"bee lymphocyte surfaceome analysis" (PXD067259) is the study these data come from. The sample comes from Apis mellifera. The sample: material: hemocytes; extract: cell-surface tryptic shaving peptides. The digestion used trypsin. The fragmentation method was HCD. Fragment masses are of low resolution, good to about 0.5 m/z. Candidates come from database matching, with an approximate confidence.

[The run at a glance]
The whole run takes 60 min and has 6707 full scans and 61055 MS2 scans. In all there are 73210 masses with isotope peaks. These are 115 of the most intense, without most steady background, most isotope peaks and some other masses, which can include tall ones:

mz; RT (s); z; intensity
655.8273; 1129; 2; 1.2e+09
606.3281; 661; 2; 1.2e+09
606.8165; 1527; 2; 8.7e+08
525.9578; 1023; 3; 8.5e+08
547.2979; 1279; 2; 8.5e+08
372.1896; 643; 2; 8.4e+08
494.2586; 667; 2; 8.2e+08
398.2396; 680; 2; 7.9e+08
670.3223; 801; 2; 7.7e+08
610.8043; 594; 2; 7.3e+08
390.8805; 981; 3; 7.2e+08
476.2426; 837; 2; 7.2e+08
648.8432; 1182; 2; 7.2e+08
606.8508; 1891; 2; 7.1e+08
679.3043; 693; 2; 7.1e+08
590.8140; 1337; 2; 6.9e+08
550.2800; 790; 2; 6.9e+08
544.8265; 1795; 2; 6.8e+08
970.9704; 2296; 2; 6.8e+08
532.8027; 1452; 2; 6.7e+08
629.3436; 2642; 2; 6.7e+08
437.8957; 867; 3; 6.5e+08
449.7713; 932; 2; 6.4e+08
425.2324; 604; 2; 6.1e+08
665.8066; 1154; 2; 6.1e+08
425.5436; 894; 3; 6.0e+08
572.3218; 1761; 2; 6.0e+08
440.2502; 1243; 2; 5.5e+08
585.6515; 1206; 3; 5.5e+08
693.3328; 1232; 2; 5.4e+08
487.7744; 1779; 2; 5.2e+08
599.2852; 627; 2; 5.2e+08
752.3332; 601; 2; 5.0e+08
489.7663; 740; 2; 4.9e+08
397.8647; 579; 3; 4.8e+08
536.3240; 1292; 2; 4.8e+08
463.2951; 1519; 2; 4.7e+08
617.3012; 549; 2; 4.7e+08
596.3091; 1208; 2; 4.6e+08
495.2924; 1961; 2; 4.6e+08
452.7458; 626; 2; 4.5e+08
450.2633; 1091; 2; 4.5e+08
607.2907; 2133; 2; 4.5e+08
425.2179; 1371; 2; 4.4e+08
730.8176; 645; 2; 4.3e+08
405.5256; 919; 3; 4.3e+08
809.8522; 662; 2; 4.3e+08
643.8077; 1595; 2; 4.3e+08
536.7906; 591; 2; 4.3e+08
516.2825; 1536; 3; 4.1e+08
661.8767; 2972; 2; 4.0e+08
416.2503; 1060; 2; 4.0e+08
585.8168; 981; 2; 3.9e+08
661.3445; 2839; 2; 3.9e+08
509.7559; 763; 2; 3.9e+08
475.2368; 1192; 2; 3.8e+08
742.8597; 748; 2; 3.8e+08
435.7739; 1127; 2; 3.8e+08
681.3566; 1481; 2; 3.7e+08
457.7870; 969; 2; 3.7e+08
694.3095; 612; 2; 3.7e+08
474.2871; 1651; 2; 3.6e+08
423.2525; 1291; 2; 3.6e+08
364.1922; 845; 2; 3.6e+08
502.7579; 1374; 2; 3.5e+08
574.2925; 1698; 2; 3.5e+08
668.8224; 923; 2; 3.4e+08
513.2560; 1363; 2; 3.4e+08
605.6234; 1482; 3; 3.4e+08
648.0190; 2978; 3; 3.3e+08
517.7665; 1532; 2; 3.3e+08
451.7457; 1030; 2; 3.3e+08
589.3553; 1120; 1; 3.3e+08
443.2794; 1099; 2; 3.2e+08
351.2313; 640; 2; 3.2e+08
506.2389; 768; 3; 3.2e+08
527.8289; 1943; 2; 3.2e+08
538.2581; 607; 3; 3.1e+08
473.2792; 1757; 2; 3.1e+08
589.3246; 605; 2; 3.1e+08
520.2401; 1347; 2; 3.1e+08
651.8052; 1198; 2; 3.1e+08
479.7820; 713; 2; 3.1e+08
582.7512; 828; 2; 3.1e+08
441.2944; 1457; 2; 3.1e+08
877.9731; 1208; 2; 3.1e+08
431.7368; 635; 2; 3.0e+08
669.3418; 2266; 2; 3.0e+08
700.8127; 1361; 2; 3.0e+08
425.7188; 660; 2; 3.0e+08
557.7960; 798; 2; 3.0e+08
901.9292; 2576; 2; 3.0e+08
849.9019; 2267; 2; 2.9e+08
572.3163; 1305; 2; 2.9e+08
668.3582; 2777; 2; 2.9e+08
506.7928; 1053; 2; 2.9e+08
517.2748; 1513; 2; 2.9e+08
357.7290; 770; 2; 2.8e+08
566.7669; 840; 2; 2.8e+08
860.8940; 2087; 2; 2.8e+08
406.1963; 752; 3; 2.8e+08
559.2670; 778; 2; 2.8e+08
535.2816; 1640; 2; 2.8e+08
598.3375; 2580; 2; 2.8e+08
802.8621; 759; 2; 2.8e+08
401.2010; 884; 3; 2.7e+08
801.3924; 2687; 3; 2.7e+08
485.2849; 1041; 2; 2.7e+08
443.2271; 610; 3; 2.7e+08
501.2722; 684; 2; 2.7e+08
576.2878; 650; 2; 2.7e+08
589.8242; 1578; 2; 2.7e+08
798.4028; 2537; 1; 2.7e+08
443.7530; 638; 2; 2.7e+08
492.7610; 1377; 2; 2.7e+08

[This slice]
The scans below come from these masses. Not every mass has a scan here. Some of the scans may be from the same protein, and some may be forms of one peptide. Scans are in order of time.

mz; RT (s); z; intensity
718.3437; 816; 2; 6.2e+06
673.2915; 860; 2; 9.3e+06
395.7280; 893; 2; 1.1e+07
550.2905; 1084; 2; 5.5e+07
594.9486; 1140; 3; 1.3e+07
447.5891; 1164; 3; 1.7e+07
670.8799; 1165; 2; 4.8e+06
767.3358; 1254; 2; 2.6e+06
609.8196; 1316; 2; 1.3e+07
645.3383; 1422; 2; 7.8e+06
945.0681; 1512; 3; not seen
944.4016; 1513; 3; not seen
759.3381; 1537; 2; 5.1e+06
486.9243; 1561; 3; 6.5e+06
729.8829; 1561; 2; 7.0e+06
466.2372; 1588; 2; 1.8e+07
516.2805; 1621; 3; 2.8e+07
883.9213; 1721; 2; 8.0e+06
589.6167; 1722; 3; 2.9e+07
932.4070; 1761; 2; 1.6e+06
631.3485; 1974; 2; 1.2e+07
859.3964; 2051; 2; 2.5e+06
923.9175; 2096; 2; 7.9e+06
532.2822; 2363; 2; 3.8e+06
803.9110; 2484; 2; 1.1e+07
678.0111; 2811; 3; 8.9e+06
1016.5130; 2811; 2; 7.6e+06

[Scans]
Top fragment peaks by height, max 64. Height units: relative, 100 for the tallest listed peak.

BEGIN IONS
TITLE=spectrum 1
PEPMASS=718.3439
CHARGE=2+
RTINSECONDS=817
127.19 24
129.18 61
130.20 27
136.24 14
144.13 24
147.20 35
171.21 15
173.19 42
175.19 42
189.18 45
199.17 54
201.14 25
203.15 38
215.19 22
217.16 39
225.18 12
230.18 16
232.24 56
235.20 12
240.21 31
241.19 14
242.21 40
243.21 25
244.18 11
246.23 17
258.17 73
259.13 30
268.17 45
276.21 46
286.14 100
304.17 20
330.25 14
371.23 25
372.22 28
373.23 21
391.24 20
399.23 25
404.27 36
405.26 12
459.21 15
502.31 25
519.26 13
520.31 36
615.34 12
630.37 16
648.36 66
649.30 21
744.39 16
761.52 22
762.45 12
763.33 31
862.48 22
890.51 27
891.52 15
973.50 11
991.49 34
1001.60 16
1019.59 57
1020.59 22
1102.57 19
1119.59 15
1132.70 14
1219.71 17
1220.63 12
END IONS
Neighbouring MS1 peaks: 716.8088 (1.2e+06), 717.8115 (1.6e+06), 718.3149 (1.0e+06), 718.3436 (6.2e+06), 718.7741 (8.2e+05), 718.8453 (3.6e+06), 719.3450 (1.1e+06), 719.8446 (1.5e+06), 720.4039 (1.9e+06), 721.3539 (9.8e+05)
Ions assigned: 147.20 y1 +K | 391.24 y3 +DE | 520.31 y4 +E | 648.36 y5 +K | 761.52 y6 +I | 890.51 y7 +E | 1019.59 y8 +E | 1132.70 y9 +L | 1219.71 y10 +S | 217.16 b2 +DT | 304.17 b3 +S | 129.18 y1-H2O | 258.17 y2-H2O | 502.31 y4-H2O | 630.37 y5-H2O | 199.17 b2-H2O | 286.14 b3-H2O | 399.23 b4-H2O | 189.18 a2 | 276.21 y2 or a3 | 649.30 y5 isotope | 762.45 y6 isotope | 891.52 y7 isotope | 1020.59 y8 isotope | 1220.63 y10 isotope
Likeliest peptide: DTSLEEIKEDEK
Chance of being right: 99%
Source protein: RNA-binding protein 34 (411091, A0A7M7GAT6)

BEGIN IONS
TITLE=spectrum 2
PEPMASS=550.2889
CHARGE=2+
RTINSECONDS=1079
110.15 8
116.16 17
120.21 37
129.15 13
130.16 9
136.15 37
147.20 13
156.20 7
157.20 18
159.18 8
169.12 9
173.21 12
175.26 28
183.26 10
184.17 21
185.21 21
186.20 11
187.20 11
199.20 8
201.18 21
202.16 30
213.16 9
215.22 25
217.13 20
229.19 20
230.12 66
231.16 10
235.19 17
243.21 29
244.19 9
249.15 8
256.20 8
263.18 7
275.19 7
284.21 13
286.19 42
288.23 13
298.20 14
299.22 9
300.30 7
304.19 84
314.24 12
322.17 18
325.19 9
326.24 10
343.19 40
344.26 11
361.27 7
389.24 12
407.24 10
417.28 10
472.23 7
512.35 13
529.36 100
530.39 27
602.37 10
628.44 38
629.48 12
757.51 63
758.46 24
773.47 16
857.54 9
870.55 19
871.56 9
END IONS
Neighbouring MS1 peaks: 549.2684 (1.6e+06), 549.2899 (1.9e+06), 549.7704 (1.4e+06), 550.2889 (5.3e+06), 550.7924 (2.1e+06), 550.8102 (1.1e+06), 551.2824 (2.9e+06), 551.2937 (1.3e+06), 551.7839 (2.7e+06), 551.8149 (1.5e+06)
Ions assigned: 175.26 y1 +R | 361.27 y3 +SV | 529.36 y5 +PA | 628.44 y6 +V | 757.51 y7 +E | 870.55 y8 +I | 230.12 b2 +ND | 343.19 b3 +I | 472.23 b4 +E | 157.20 y1-H2O | 512.35 y5-NH3 | 213.16 b2-NH3 | 325.19 b3-H2O | 326.24 b3-NH3 | 202.16 a2 | 530.39 y5 isotope | 629.48 y6 isotope | 758.46 y7 isotope | 871.56 y8 isotope
Likeliest peptide: NDIEVPASVR
Chance of being right: 99%
Source protein: RNA-binding protein 34 (411091, A0A7M7GAT6)

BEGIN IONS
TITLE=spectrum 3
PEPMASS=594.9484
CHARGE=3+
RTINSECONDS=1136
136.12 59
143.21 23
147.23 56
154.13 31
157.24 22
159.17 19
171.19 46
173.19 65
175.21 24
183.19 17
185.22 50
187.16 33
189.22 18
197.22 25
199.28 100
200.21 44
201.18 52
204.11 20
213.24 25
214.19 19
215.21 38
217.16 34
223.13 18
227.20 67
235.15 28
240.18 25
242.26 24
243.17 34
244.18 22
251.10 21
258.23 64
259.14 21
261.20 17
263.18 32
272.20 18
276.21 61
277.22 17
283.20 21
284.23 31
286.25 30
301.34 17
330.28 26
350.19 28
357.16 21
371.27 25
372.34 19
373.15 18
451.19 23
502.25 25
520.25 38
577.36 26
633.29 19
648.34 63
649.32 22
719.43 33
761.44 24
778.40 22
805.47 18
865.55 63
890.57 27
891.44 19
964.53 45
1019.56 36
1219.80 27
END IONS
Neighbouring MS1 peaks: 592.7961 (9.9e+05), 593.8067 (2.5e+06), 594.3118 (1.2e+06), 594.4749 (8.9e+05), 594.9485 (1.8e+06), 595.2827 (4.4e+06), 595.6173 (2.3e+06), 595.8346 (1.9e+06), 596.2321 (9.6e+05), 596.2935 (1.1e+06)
Compared with scan 1, this peptide measures about 347.15 Da heavier. The peaks in common include scan 1's y1, y4, y5, y6, y7, y8 and y10.
Ions assigned: 147.23 y1 +K | 276.21 y2 +E | 520.25 y4 +ED | 648.34 y5 +K | 761.44 y6 +I | 890.57 y7 +E | 1019.56 y8 +E | 1219.80 y10 +SL | 201.18 b2 +IS | 502.25 y4-H2O | 183.19 b2-H2O | 330.28 b3-H2O | 633.29 b6-H2O | 173.19 a2 | 649.32 y5 isotope | 891.44 y7 isotope
Likeliest peptide: ISM(+15.99)DTSLEEIKEDEK
Chance of being right: 99%
Source protein: RNA-binding protein 34 (411091, A0A7M7GAT6)

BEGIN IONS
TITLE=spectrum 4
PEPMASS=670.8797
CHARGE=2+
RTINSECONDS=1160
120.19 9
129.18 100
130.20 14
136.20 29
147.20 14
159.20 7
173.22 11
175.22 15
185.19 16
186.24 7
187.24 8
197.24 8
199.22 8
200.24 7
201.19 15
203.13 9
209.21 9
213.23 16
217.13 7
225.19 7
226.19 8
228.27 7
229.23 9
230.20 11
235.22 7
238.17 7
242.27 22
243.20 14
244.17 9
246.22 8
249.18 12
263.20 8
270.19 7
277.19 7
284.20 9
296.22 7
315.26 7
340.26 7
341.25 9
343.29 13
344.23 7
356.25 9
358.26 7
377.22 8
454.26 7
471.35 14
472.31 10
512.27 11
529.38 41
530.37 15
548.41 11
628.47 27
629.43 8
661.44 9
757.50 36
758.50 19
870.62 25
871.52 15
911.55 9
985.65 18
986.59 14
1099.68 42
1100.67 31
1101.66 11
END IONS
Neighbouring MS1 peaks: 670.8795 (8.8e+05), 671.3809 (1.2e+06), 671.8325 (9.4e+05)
Compared with scan 2, the neutral mass is about 241.18 Da heavier. Shared peaks include that scan's y1, y5, y6, y7 and y8. Moved by the same mass: that scan's b2 to 471.35 (b4 here).
Ions assigned: 175.22 y1 +R | 529.38 y5 | 628.47 y6 +V | 757.50 y7 +E | 870.62 y8 +I | 985.65 y9 +D | 1099.68 y10 +N | 242.27 b2 +LK | 356.25 b3 +N | 471.35 b4 +D | 343.29 y3-H2O | 225.19 b2-NH3 | 454.26 b4-NH3 | 530.37 y5 isotope | 629.43 y6 isotope | 758.50 y7 isotope | 871.52 y8 isotope | 986.59 y9 isotope | 1100.67 y10 isotope
Likeliest peptide: LKNDIEVPASVR
Chance of being right: 98%
Source protein: RNA-binding protein 34 (411091, A0A7M7GAT6)

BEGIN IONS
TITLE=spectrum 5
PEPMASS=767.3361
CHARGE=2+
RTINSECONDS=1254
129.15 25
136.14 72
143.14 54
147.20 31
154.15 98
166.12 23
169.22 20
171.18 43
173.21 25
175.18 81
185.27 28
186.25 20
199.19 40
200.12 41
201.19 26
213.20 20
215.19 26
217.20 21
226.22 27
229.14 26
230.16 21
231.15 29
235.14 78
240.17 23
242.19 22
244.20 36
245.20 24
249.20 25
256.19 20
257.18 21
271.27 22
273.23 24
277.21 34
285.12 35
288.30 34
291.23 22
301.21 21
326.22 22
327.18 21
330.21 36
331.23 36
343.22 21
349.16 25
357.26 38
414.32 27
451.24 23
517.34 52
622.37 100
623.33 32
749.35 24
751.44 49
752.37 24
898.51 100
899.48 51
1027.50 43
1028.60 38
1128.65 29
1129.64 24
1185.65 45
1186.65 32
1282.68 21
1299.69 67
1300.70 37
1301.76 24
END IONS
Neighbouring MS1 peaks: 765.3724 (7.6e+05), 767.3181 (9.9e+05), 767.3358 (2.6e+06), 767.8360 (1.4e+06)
Ions assigned: 175.18 y1 +R | 288.30 y2 +L | 451.24 y3 +Y | 622.37 y5 +GN | 751.44 y6 +E | 898.51 y7 +F | 1027.50 y8 +E | 1128.65 y9 +T | 1185.65 y10 +G | 1299.69 y11 +N | 235.14 b2 +SM(+15.99) | 349.16 b3 +N | 271.27 y2-NH3 | 1282.68 y11-NH3 | 217.20 b2-H2O | 331.23 b3-H2O | 136.14 immonium Y | 623.33 y5 isotope | 752.37 y6 isotope | 899.48 y7 isotope | 1129.64 y9 isotope | 1186.65 y10 isotope | 1300.70 y11 isotope
Likeliest peptide: SM(+15.99)NGTEFEGNYLR
Chance of being right: 99%
Source protein: RNA-binding protein 34 (411091, A0A7M7GAT6)

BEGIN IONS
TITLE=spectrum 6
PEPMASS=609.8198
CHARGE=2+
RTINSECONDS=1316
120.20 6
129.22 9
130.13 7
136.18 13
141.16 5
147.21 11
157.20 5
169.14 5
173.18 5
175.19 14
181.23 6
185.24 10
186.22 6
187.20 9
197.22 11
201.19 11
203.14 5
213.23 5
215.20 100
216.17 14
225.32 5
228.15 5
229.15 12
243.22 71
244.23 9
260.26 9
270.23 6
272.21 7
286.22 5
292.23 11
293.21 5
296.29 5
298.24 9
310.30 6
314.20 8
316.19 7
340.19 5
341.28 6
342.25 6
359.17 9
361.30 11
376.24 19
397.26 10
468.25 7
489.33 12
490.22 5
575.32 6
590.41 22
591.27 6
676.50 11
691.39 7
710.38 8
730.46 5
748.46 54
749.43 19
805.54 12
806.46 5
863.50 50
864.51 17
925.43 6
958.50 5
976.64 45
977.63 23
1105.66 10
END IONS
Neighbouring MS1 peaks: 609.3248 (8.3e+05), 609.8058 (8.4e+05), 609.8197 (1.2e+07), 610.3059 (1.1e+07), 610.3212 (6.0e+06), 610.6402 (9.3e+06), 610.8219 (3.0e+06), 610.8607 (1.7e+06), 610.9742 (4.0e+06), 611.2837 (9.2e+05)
Ions assigned: 175.19 y1 +R | 376.24 y3 +SN | 489.33 y4 +I | 590.41 y5 +T | 691.39 y6 +T | 748.46 y7 +G | 863.50 y8 +D | 976.64 y9 +L | 1105.66 y10 +E | 243.22 b2 +LE | 157.20 y1-H2O | 272.21 y2-NH3 | 359.17 y3-NH3 | 958.50 y9-H2O | 225.32 b2-H2O | 215.20 a2 | 490.22 y4 isotope | 591.27 y5 isotope | 749.43 y7 isotope | 864.51 y8 isotope | 977.63 y9 isotope
Likeliest peptide: LELDGTTISNR
Chance of being right: 99%
Source protein: RNA-binding protein 34 (411091, A0A7M7GAT6)

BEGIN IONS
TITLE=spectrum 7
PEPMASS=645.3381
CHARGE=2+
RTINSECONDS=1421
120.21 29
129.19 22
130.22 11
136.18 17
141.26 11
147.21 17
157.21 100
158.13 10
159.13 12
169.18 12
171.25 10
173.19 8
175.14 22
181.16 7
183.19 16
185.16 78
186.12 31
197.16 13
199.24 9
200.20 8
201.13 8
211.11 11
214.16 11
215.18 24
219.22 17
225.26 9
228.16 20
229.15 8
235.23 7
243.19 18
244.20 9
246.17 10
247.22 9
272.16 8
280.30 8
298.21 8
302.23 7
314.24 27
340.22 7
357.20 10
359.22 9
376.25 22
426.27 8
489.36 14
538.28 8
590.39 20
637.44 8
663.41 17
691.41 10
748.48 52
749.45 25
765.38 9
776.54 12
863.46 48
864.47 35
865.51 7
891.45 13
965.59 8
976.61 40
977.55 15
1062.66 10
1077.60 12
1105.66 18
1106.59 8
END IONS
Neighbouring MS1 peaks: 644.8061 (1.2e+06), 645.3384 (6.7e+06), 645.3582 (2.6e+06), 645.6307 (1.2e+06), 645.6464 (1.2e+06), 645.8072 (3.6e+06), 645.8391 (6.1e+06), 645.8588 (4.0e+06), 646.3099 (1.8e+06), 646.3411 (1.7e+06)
Compared with scan 6, this peptide measures about 71.04 Da heavier. Shared peaks include scan 6's y3, y4, y5, y6, y7, y8, y9 and y10. Shifted by that mass: that scan's b2 to 314.24 (b3 here).
Ions assigned: 175.14 y1 +R | 376.25 y3 +SN | 489.36 y4 +I | 590.39 y5 +T | 691.41 y6 +T | 748.48 y7 +G | 863.46 y8 +D | 976.61 y9 +L | 1105.66 y10 +E | 185.16 b2 +AL | 314.24 b3 +E | 272.16 y2-NH3 | 359.22 y3-NH3 | 157.21 a2 | 749.45 y7 isotope | 977.55 y9 isotope | 1106.59 y10 isotope
Likeliest peptide: ALELDGTTISNR
Chance of being right: 99%
Source protein: RNA-binding protein 34 (411091, A0A7M7GAT6)

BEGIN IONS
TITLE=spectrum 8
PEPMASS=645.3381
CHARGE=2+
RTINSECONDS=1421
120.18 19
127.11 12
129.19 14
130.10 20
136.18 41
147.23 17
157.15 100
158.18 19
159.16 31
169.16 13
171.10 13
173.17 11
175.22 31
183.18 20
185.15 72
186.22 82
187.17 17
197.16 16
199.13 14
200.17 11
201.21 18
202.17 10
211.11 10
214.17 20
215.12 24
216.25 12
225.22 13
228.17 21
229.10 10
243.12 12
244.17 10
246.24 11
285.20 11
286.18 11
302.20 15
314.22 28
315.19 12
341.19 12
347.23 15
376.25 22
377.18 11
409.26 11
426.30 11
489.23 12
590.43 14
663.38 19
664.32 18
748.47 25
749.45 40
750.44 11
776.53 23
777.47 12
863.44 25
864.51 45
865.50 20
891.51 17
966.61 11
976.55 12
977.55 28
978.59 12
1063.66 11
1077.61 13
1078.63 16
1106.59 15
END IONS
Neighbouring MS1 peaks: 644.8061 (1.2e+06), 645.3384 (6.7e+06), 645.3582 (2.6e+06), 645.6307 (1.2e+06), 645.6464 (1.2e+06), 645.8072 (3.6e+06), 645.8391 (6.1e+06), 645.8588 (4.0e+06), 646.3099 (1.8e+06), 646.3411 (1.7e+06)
The same precursor as scan 7 and at about the same time. Shared peaks include scan 7's b3, y1, y3, y4, y5, y7, y8 and y9.
Ions assigned: 175.22 y1 +R | 376.25 y3 +SN | 489.23 y4 +I | 590.43 y5 +T | 748.47 y7 +GT | 863.44 y8 +D | 976.55 y9 +L | 185.15 b2 +AL | 314.22 b3 +E | 409.26 b4-H2O | 157.15 a2
Likeliest peptide: ALELDGTTISNR
Chance of being right: 99%
Source protein: RNA-binding protein 34 (411091, A0A7M7GAT6)

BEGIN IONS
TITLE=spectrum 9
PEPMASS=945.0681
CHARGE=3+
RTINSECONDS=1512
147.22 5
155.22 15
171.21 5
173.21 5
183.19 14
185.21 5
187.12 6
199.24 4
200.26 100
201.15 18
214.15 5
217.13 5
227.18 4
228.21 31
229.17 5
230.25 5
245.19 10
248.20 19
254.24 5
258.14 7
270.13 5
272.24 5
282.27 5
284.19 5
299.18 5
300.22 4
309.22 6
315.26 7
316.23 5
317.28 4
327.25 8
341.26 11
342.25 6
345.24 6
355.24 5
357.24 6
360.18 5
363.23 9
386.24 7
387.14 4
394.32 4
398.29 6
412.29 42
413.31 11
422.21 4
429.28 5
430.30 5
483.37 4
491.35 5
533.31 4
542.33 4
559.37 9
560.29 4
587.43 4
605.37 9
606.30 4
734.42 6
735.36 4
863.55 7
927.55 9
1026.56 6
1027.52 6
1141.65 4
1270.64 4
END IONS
Ions assigned: 147.22 y1 +K | 248.20 y2 +T | 363.23 y3 +D | 491.35 y4 +K | 605.37 y5 +N | 734.42 y6 +E | 863.55 y7 +E | 1026.56 y8 +Y | 1141.65 y9 +D | 1270.64 y10 +E | 228.21 b2 +NI | 341.26 b3 +L | 398.29 b4 +G | 345.24 y3-H2O | 587.43 y5-H2O | 200.26 a2 | 606.30 y5 isotope
Likeliest peptide: NILGSSLADESDEDDEDYEENKDTK as its M+2 isotope
Chance of being right: 99%
Source protein: RNA-binding protein 34 (411091, A0A7M7GAT6)

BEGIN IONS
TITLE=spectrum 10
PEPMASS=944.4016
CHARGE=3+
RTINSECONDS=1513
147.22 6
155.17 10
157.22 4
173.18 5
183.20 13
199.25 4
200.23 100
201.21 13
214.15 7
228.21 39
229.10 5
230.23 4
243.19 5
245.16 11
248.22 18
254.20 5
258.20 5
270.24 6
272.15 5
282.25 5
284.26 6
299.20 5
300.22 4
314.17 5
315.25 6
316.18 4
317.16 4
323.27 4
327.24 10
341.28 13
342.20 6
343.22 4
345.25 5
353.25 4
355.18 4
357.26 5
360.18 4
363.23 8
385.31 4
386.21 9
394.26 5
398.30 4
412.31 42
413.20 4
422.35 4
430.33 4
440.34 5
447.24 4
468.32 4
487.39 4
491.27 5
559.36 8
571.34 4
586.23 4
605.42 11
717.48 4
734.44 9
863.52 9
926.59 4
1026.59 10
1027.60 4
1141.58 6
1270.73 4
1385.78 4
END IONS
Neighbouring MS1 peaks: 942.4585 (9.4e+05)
Ions assigned: 147.22 y1 +K | 248.22 y2 +T | 363.23 y3 +D | 491.27 y4 +K | 605.42 y5 +N | 734.44 y6 +E | 863.52 y7 +E | 1026.59 y8 +Y | 1141.58 y9 +D | 571.34 y9^2+ | 1270.73 y10 +E | 1385.78 y11 +D | 228.21 b2 +NI | 341.28 b3 +L | 398.30 b4 +G | 345.25 y3-H2O | 717.48 y6-NH3 | 323.27 b3-H2O | 468.32 b5-NH3 | 200.23 a2 | 1027.60 y8 isotope
Likeliest peptide: NILGSSLADESDEDDEDYEENKDTK
Chance of being right: 99%
Source protein: RNA-binding protein 34 (411091, A0A7M7GAT6)

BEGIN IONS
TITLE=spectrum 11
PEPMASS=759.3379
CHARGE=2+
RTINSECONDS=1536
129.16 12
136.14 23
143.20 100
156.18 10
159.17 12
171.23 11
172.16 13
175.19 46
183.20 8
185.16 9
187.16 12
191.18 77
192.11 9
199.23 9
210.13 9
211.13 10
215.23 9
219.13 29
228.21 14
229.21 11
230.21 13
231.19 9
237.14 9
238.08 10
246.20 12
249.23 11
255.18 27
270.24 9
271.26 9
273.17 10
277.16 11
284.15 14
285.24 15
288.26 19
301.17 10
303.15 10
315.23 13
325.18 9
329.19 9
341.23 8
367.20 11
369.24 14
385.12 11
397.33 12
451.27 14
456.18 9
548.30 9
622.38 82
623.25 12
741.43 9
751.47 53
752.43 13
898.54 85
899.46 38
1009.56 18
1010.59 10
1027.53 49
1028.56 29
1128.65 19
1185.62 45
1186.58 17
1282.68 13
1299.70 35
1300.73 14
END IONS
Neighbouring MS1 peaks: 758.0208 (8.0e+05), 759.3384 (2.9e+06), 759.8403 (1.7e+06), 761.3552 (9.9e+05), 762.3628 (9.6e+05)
Against scan 5, this peptide measures about 16.00 Da lighter. Shared peaks include scan 5's y3, y5, y6, y7, y8, y9, y10 and y11. Moved by the same mass: that scan's b2 to 219.13.
Ions assigned: 175.19 y1 +R | 288.26 y2 +L | 451.27 y3 +Y | 622.38 y5 +GN | 751.47 y6 +E | 898.54 y7 +F | 1027.53 y8 +E | 1128.65 y9 +T | 1185.62 y10 +G | 1299.70 y11 +N | 219.13 b2 +SM | 270.24 y2-H2O | 271.26 y2-NH3 | 548.30 y4-NH3 | 1009.56 y8-H2O | 1282.68 y11-NH3 | 315.23 b3-H2O | 191.18 a2 | 136.14 immonium Y | 623.25 y5 isotope | 752.43 y6 isotope | 899.46 y7 isotope | 1010.59 y8-H2O isotope | 1028.56 y8 isotope | 1186.58 y10 isotope | 1300.73 y11 isotope
Likeliest peptide: SMNGTEFEGNYLR
Chance of being right: 99%
Source protein: RNA-binding protein 34 (411091, A0A7M7GAT6)

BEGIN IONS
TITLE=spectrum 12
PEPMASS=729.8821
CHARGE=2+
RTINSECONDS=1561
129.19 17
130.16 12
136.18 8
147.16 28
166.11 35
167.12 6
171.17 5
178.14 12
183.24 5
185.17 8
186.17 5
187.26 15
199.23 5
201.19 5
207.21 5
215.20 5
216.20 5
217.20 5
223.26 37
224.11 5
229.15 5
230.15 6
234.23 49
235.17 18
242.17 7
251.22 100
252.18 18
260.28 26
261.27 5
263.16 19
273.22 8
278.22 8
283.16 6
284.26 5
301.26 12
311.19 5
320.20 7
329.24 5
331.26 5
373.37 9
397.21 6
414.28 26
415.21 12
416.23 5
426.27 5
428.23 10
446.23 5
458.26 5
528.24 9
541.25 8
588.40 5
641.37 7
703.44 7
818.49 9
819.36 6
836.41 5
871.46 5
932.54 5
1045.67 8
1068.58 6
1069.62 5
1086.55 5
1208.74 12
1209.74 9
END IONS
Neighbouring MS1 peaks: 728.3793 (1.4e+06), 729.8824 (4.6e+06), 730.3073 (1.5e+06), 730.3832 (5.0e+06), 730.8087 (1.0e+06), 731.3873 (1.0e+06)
Ions assigned: 147.16 y1 +K | 260.28 y2 +I | 373.37 y3 +I | 588.40 y5 +NT | 703.44 y6 +D | 818.49 y7 +D | 1045.67 y9 +NI | 1208.74 y10 +Y | 251.22 b2 +LH | 414.28 b3 +Y | 528.24 b4 +N | 641.37 b5 +I | 871.46 b7 +DD | 1086.55 b9 +NT | 129.19 y1-H2O | 242.17 y2-H2O | 234.23 b2-NH3 | 397.21 b3-NH3 | 1068.58 b9-H2O | 223.26 a2 | 136.18 immonium Y | 819.36 y7 isotope | 1209.74 y10 isotope
Likeliest peptide: LHYNIDDNTIIK
Chance of being right: 99%
Source protein: RNA-binding protein 34 (411091, A0A7M7GAT6)

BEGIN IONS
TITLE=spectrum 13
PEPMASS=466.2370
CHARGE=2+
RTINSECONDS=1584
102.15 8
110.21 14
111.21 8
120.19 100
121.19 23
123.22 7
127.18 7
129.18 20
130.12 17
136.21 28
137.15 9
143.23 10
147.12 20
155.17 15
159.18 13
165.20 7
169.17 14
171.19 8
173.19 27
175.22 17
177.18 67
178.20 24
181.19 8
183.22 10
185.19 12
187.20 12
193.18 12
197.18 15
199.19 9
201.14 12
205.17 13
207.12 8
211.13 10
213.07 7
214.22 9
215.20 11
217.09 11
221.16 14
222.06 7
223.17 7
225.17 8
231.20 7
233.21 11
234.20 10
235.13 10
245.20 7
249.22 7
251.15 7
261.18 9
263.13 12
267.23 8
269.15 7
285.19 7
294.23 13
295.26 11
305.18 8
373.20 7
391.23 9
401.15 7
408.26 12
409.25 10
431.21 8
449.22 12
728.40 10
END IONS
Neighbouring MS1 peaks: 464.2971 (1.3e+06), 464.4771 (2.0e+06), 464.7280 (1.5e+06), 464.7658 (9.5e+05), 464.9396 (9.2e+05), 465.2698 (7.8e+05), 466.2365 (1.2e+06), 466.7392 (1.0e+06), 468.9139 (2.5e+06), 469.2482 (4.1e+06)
Ions assigned: 147.12 y1 +K | 294.23 y2 +F | 408.26 y3 +N | 205.17 b2 +GF | 129.18 y1-H2O | 391.23 y3-NH3 | 187.20 b2-H2O | 177.18 a2 | 120.19 immonium F | 136.21 immonium Y
Likeliest peptide: GFGYVNFK
Chance of being right: 55%
Source protein: RNA-binding protein 34 (411091, A0A7M7GAT6), if the peptide is right

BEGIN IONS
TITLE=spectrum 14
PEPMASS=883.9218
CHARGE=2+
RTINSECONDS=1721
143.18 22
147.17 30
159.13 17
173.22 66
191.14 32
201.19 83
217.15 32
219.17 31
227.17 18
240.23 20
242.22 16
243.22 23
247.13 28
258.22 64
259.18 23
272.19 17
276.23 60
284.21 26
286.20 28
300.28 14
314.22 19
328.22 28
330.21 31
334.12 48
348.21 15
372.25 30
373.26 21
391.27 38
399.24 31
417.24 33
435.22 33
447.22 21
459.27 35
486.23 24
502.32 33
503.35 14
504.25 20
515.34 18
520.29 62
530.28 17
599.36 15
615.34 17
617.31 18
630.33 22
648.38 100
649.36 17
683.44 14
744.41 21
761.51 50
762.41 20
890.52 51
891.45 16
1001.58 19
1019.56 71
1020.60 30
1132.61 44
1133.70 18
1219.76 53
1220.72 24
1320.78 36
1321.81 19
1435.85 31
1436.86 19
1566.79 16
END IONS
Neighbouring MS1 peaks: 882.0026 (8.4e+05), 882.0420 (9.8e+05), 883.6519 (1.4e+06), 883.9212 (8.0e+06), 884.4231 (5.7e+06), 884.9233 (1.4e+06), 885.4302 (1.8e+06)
Against scan 3, this peptide measures about 15.99 Da lighter. Shared peaks include that scan's y1, y2, y4, y5, y6, y7, y8 and y10.
Ions assigned: 147.17 y1 +K | 276.23 y2 +E | 391.27 y3 +D | 520.29 y4 +E | 648.38 y5 +K | 761.51 y6 +I | 890.52 y7 +E | 1019.56 y8 +E | 1132.61 y9 +L | 1219.76 y10 +S | 1320.78 y11 +T | 1435.85 y12 +D | 1566.79 y13 +M | 201.19 b2 +IS | 447.22 b4 +MD | 258.22 y2-H2O | 502.32 y4-H2O | 630.33 y5-H2O | 744.41 y6-NH3 | 1001.58 y8-H2O | 314.22 b3-H2O | 530.28 b5-H2O | 617.31 b6-H2O | 173.22 a2 | 503.35 y4-H2O isotope | 649.36 y5 isotope | 762.41 y6 isotope | 891.45 y7 isotope | 1020.60 y8 isotope | 1133.70 y9 isotope | 1220.72 y10 isotope | 1321.81 y11 isotope | 1436.86 y12 isotope
Likeliest peptide: ISMDTSLEEIKEDEK
Chance of being right: 99%
Source protein: RNA-binding protein 34 (411091, A0A7M7GAT6)

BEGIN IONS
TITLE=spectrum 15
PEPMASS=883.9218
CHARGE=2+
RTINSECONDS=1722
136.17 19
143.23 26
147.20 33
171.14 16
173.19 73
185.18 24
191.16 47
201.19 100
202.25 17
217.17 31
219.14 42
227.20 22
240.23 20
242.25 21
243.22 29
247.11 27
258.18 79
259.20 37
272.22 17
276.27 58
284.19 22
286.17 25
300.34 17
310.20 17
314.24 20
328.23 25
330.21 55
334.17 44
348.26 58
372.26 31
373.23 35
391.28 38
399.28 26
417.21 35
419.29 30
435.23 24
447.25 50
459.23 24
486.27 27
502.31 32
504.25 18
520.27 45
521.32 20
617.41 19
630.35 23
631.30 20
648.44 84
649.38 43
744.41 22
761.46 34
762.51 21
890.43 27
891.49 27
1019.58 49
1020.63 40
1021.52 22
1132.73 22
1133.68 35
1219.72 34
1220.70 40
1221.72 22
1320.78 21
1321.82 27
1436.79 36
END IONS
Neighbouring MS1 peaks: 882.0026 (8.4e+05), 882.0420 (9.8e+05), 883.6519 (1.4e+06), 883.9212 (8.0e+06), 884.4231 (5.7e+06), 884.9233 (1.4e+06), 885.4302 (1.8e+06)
Same precursor as scan 14 and at about the same time. Shared peaks include scan 14's y4, y5, y6, y7, y8, y9, y10 and y11.
Ions assigned: 147.20 y1 +K | 276.27 y2 +E | 391.28 y3 +D | 520.27 y4 +E | 648.44 y5 +K | 761.46 y6 +I | 890.43 y7 +E | 1019.58 y8 +E | 1132.73 y9 +L | 1219.72 y10 +S | 1320.78 y11 +T | 201.19 b2 +IS | 447.25 b4 +MD | 502.31 y4-H2O | 630.35 y5-H2O | 744.41 y6-NH3 | 314.24 b3-H2O | 617.41 b6-H2O | 173.19 a2 | 419.29 a4 | 521.32 y4 isotope | 649.38 y5 isotope | 762.51 y6 isotope
Likeliest peptide: ISMDTSLEEIKEDEK
Chance of being right: 99%
Source protein: RNA-binding protein 34 (411091, A0A7M7GAT6)

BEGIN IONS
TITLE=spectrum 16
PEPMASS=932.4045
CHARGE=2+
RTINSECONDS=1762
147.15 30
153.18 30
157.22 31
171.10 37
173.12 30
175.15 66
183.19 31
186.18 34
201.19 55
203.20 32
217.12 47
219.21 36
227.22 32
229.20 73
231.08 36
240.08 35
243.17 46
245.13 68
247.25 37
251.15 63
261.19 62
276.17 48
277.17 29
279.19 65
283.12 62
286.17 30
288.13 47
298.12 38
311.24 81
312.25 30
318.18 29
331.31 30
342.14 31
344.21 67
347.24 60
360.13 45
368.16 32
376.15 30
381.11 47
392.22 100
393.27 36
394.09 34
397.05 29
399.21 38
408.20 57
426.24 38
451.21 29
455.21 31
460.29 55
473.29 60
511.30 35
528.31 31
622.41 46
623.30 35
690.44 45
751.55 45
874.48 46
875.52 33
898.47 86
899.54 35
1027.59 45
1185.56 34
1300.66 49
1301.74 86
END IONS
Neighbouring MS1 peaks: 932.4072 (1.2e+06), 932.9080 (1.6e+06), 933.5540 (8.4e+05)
Compared with scan 5, this peptide measures about 330.14 Da heavier. The peaks in common include scan 5's y1, y2, y3, y5, y6, y7, y8 and y10.
Ions assigned: 175.15 y1 +R | 288.13 y2 +L | 451.21 y3 +Y | 622.41 y5 +GN | 751.55 y6 +E | 898.47 y7 +F | 1027.59 y8 +E | 1185.56 y10 +GT | 1300.66 y11 +N(+0.98) | 217.12 b2 +ES | 399.21 b4-H2O | 899.54 y7 isotope
Likeliest peptide: ESLSM(+15.99)N(+0.98)GTEFEGNYLR
Chance of being right: 80%
Source protein: RNA-binding protein 34 (411091, A0A7M7GAT6), if the peptide is right

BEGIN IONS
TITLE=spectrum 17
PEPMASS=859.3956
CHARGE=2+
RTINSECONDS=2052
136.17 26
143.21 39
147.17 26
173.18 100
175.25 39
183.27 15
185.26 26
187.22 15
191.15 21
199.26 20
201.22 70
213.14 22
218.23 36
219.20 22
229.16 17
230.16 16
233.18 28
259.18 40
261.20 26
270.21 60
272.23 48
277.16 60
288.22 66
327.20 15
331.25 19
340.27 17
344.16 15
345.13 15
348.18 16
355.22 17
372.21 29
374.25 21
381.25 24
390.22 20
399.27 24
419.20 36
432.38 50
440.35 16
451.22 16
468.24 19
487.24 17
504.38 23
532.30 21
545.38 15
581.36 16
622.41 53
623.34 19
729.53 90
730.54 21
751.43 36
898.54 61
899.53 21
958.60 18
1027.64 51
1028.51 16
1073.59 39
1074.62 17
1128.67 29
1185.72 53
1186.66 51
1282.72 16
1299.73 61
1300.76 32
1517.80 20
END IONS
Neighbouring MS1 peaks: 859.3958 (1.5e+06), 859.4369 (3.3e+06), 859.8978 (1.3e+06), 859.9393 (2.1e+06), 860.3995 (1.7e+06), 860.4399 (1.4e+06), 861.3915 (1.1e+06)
Compared with scan 11, this peptide measures about 200.12 Da heavier. Shared peaks include scan 11's y3, y5, y6, y7, y8, y9, y10 and y11. Moved by the same mass: that scan's b2 to 419.20 (b4 here).
Ions assigned: 175.25 y1 +R | 451.22 y3 +YL | 622.41 y5 +GN | 751.43 y6 +E | 898.54 y7 +F | 1027.64 y8 +E | 1128.67 y9 +T | 1185.72 y10 +G | 1299.73 y11 +N | 1517.80 y13 +SM | 201.22 b2 +SL | 419.20 b4 +SM | 1282.72 y11-NH3 | 183.27 b2-H2O | 173.18 a2 | 270.21 b3-H2O or y2-H2O | 288.22 b3 or y2 | 136.17 immonium Y | 623.34 y5 isotope | 899.53 y7 isotope | 1028.51 y8 isotope | 1300.76 y11 isotope
Likeliest peptide: SLSMNGTEFEGNYLR
Chance of being right: 99%
Source protein: RNA-binding protein 34 (411091, A0A7M7GAT6)

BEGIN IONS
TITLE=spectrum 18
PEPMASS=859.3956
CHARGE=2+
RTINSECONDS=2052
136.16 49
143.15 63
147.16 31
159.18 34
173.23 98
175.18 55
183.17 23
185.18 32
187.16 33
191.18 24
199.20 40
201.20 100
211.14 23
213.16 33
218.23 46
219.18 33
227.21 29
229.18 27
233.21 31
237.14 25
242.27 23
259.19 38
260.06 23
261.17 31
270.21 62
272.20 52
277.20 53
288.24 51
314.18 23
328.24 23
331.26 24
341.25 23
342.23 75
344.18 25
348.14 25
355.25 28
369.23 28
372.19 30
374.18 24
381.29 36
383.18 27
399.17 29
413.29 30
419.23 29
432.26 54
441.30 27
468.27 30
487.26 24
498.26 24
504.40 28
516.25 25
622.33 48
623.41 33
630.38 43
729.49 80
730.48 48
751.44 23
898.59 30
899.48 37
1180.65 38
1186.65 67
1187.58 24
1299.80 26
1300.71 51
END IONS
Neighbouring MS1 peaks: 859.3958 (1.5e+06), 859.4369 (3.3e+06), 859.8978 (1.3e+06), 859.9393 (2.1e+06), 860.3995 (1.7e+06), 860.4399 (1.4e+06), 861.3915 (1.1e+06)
The same precursor as scan 17 and at about the same time. The peaks in common include that scan's b2, b4, y1, y5, y6, y7 and y11.
Ions assigned: 175.18 y1 +R | 622.33 y5 | 751.44 y6 +E | 898.59 y7 +F | 1299.80 y11 | 201.20 b2 +SL | 419.23 b4 +SM | 183.17 b2-H2O | 516.25 b5-NH3 | 173.23 a2 | 270.21 b3-H2O or y2-H2O | 288.24 y2 or b3 | 136.16 immonium Y
Likeliest peptide: SLSMNGTEFEGNYLR
Chance of being right: 99%
Source protein: RNA-binding protein 34 (411091, A0A7M7GAT6)

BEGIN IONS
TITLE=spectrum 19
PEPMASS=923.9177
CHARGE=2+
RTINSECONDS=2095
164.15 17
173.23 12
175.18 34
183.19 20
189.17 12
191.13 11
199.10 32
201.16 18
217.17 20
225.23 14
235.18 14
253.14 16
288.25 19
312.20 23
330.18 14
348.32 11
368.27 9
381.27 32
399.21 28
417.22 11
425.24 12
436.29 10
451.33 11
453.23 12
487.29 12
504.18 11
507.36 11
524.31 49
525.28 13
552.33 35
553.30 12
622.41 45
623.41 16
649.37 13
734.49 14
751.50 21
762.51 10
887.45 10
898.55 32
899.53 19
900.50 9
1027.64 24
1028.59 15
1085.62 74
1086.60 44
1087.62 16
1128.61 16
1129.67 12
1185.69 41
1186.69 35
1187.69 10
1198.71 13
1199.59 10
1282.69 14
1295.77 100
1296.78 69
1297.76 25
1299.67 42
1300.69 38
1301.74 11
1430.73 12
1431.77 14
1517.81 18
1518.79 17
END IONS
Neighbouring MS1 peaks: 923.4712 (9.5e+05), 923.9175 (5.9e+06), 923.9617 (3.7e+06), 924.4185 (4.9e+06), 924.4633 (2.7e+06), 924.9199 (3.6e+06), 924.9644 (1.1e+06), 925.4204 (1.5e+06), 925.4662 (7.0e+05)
Against scan 17, this peptide measures about 129.04 Da heavier. Shared peaks include scan 17's y5, y6, y7, y8, y9, y10, y11 and y13. Moved by the same mass: scan 17's b2 to 330.18 (b3 here).
Ions assigned: 175.18 y1 +R | 288.25 y2 +L | 451.33 y3 +Y | 622.41 y5 +GN | 751.50 y6 +E | 898.55 y7 +F | 1027.64 y8 +E | 1128.61 y9 +T | 1185.69 y10 +G | 1299.67 y11 +N | 1430.73 y12 +M | 1517.81 y13 +S | 217.17 b2 +ES | 330.18 b3 +L | 417.22 b4 +S | 734.49 y6-NH3 | 199.10 b2-H2O | 312.20 b3-H2O | 399.21 b4-H2O | 189.17 a2 | 1282.69 b12 or y11-NH3 | 623.41 y5 isotope | 899.53 y7 isotope | 1028.59 y8 isotope | 1129.67 y9 isotope | 1186.69 y10 isotope | 1300.69 y11 isotope | 1518.79 y13 isotope
Likeliest peptide: ESLSMNGTEFEGNYLR
Chance of being right: 99%
Source protein: RNA-binding protein 34 (411091, A0A7M7GAT6)

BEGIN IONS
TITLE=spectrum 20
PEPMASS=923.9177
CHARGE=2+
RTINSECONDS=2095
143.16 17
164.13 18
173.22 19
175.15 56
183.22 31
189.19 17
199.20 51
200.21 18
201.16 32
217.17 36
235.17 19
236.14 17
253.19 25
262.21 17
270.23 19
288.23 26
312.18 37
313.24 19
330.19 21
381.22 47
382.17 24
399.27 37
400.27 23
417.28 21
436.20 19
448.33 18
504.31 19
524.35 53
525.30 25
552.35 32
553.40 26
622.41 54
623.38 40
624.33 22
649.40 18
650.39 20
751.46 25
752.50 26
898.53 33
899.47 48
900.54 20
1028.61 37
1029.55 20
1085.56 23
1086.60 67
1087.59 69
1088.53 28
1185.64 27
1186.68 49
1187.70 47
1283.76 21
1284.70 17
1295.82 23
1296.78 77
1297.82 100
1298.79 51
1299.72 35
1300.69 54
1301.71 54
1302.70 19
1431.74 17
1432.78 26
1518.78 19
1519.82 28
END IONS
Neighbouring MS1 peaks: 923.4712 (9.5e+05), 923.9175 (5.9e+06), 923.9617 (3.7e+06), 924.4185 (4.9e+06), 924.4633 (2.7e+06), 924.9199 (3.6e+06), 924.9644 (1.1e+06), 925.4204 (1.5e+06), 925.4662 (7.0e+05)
The same precursor as scan 19 and at about the same time. Recurring here: that scan's b4, y1, y2, y5, y6, y7, y10 and y11.
Ions assigned: 175.15 y1 +R | 288.23 y2 +L | 622.41 y5 +GNY | 751.46 y6 +E | 898.53 y7 +F | 1185.64 y10 +GTE | 1299.72 y11 +N | 650.39 y11^2+ | 217.17 b2 +ES | 330.19 b3 +L | 417.28 b4 +S | 270.23 y2-H2O | 199.20 b2-H2O | 312.18 b3-H2O | 399.27 b4-H2O | 189.19 a2
Likeliest peptide: ESLSMNGTEFEGNYLR
Chance of being right: 99%
Source protein: RNA-binding protein 34 (411091, A0A7M7GAT6)

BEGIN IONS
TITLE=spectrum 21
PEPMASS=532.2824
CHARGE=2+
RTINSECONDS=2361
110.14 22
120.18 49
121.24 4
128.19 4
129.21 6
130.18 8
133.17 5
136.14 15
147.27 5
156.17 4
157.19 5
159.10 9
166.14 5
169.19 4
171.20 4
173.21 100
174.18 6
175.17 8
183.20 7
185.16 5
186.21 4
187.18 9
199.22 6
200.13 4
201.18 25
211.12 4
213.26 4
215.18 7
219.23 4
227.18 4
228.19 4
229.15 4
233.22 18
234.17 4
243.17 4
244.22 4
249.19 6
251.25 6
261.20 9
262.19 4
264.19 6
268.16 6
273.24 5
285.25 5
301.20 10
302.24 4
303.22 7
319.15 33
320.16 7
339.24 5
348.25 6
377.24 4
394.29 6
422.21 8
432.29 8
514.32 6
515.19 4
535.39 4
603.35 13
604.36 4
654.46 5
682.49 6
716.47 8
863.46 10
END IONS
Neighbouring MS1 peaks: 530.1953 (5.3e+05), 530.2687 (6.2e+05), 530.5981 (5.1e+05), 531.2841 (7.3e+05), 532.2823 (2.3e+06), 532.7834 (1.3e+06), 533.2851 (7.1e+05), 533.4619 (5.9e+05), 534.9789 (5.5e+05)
Ions assigned: 319.15 y2 +HY | 432.29 y3 +L | 603.35 y5 +GN | 716.47 y6 +L | 863.46 y7 +F | 201.18 b2 +SI | 348.25 b3 +F | 301.20 y2-H2O | 183.20 b2-H2O | 173.21 a2 | 110.14 immonium H | 120.18 immonium F | 136.14 immonium Y
Likeliest peptide: SIFLGNLHY
Chance of being right: 99%
Source protein: RNA-binding protein 34 (411091, A0A7M7GAT6)

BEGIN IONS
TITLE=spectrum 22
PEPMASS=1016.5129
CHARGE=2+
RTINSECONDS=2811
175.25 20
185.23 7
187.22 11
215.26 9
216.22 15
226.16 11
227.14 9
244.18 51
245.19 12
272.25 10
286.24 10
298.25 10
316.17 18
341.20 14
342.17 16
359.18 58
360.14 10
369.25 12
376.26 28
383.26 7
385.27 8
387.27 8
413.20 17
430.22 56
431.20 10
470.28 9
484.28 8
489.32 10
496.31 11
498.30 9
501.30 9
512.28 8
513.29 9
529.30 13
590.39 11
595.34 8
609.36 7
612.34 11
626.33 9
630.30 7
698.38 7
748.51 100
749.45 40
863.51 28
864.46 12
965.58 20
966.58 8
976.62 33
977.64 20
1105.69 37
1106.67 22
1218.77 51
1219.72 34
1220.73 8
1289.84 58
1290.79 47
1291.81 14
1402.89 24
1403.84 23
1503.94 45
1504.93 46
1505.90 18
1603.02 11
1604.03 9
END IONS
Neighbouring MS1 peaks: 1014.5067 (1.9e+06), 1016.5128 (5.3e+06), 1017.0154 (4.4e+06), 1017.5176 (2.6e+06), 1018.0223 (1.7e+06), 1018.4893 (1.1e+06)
Relative to scan 7, this peptide measures about 742.35 Da heavier. Shared peaks include scan 7's y1, y3, y4, y5, y7, y8, y9 and y10.
Ions assigned: 175.25 y1 +R | 376.26 y3 +SN | 489.32 y4 +I | 590.39 y5 +T | 748.51 y7 +GT | 863.51 y8 +D | 976.62 y9 +L | 1105.69 y10 +E | 1218.77 y11 +L | 1289.84 y12 +A | 1402.89 y13 +L | 1503.94 y14 +T | 1603.02 y15 +V | 244.18 b2 +NE | 359.18 b3 +D | 430.22 b4 +A | 529.30 b5 +V | 630.30 b6 +T | 272.25 y2-NH3 | 226.16 b2-H2O | 341.20 b3-H2O | 342.17 b3-NH3 | 413.20 b4-NH3 | 512.28 b5-NH3 | 612.34 b6-H2O | 216.22 a2 | 501.30 a5 | 360.14 b3 isotope | 431.20 b4 isotope | 749.45 y7 isotope | 864.46 y8 isotope | 977.64 y9 isotope | 1106.67 y10 isotope | 1219.72 y11 isotope | 1290.79 y12 isotope | 1403.84 y13 isotope | 1504.93 y14 isotope | 1604.03 y15 isotope
Likeliest peptide: NEDAVTLALELDGTTISNR
Chance of being right: 99%
Source protein: RNA-binding protein 34 (411091, A0A7M7GAT6)

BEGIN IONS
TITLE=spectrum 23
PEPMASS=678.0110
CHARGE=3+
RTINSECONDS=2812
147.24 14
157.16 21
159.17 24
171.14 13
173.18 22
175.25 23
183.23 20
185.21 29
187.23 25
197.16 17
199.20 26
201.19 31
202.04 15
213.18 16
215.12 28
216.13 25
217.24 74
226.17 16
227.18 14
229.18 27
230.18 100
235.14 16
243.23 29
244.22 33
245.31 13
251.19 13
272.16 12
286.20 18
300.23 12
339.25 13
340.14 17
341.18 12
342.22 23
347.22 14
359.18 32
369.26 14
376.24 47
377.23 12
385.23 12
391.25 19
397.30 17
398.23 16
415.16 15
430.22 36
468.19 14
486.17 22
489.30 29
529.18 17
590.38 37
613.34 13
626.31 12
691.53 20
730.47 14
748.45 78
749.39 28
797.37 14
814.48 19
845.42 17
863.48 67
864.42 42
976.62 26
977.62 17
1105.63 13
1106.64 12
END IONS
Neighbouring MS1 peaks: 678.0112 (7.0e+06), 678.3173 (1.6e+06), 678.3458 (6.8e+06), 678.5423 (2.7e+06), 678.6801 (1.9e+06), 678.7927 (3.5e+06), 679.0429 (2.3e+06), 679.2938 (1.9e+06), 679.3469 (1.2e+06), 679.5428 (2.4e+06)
Same neutral mass as scan 22, at another charge and at about the same time. Recurring here: scan 22's y1, y3, y4, y5, y7, y8, y9 and y10.
Ions assigned: 175.25 y1 +R | 376.24 y3 +SN | 489.30 y4 +I | 590.38 y5 +T | 691.53 y6 +T | 748.45 y7 +G | 863.48 y8 +D | 976.62 y9 +L | 1105.63 y10 +E | 244.22 b2 +NE | 359.18 b3 +D | 430.22 b4 +A | 814.48 b8 | 157.16 y1-H2O | 272.16 y2-NH3 | 730.47 y7-H2O | 845.42 y8-H2O | 226.17 b2-H2O | 613.34 b6-NH3 | 797.37 b8-NH3 | 377.23 y3 isotope | 749.39 y7 isotope | 864.42 y8 isotope | 977.62 y9 isotope
Likeliest peptide: NEDAVTLALELDGTTISNR
Chance of being right: 99%
Source protein: RNA-binding protein 34 (411091, A0A7M7GAT6)

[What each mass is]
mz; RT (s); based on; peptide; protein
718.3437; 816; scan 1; DTSLEEIKEDEK; RNA-binding protein 34 (A0A7M7GAT6)
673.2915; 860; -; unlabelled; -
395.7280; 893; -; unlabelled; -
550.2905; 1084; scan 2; NDIEVPASVR; RNA-binding protein 34 (A0A7M7GAT6)
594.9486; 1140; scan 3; ISM(+15.99)DTSLEEIKEDEK; RNA-binding protein 34 (A0A7M7GAT6)
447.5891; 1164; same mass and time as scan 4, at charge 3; LKNDIEVPASVR; RNA-binding protein 34 (A0A7M7GAT6)
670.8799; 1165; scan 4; LKNDIEVPASVR; RNA-binding protein 34 (A0A7M7GAT6)
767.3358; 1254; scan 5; SM(+15.99)NGTEFEGNYLR; RNA-binding protein 34 (A0A7M7GAT6)
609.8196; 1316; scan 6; LELDGTTISNR; RNA-binding protein 34 (A0A7M7GAT6)
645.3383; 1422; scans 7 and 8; ALELDGTTISNR; RNA-binding protein 34 (A0A7M7GAT6)
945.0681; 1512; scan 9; NILGSSLADESDEDDEDYEENKDTK as its M+2 isotope; RNA-binding protein 34 (A0A7M7GAT6)
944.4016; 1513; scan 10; NILGSSLADESDEDDEDYEENKDTK; RNA-binding protein 34 (A0A7M7GAT6)
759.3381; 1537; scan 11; SMNGTEFEGNYLR; RNA-binding protein 34 (A0A7M7GAT6)
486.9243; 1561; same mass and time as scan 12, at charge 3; LHYNIDDNTIIK; RNA-binding protein 34 (A0A7M7GAT6)
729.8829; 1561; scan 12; LHYNIDDNTIIK; RNA-binding protein 34 (A0A7M7GAT6)
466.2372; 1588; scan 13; GFGYVNFK (uncertain); RNA-binding protein 34 (A0A7M7GAT6), if the peptide is right
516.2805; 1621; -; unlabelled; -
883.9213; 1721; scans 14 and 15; ISMDTSLEEIKEDEK; RNA-binding protein 34 (A0A7M7GAT6)
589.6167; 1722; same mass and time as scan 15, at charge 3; ISMDTSLEEIKEDEK; RNA-binding protein 34 (A0A7M7GAT6)
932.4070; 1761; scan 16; ESLSM(+15.99)N(+0.98)GTEFEGNYLR (uncertain); RNA-binding protein 34 (A0A7M7GAT6), if the peptide is right
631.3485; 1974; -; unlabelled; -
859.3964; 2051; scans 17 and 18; SLSMNGTEFEGNYLR; RNA-binding protein 34 (A0A7M7GAT6)
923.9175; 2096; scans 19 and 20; ESLSMNGTEFEGNYLR; RNA-binding protein 34 (A0A7M7GAT6)
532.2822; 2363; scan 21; SIFLGNLHY; RNA-binding protein 34 (A0A7M7GAT6)
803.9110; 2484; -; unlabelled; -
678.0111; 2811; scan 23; NEDAVTLALELDGTTISNR; RNA-binding protein 34 (A0A7M7GAT6)
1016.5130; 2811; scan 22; NEDAVTLALELDGTTISNR; RNA-binding protein 34 (A0A7M7GAT6)

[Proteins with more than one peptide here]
- Scans 1, 2, 3, 4, 5, 6, 7, 8, 9, 10, 11, 12, 14, 15, 17, 18, 19, 20, 21, 22 and 23: 13 peptides of RNA-binding protein 34 (411091, A0A7M7GAT6). These scans cover residues 156-180, 344-358, 431-446, 462-479, 511-529 and 565-576 of its 642 residues. Scans 13 and 16 may belong here too.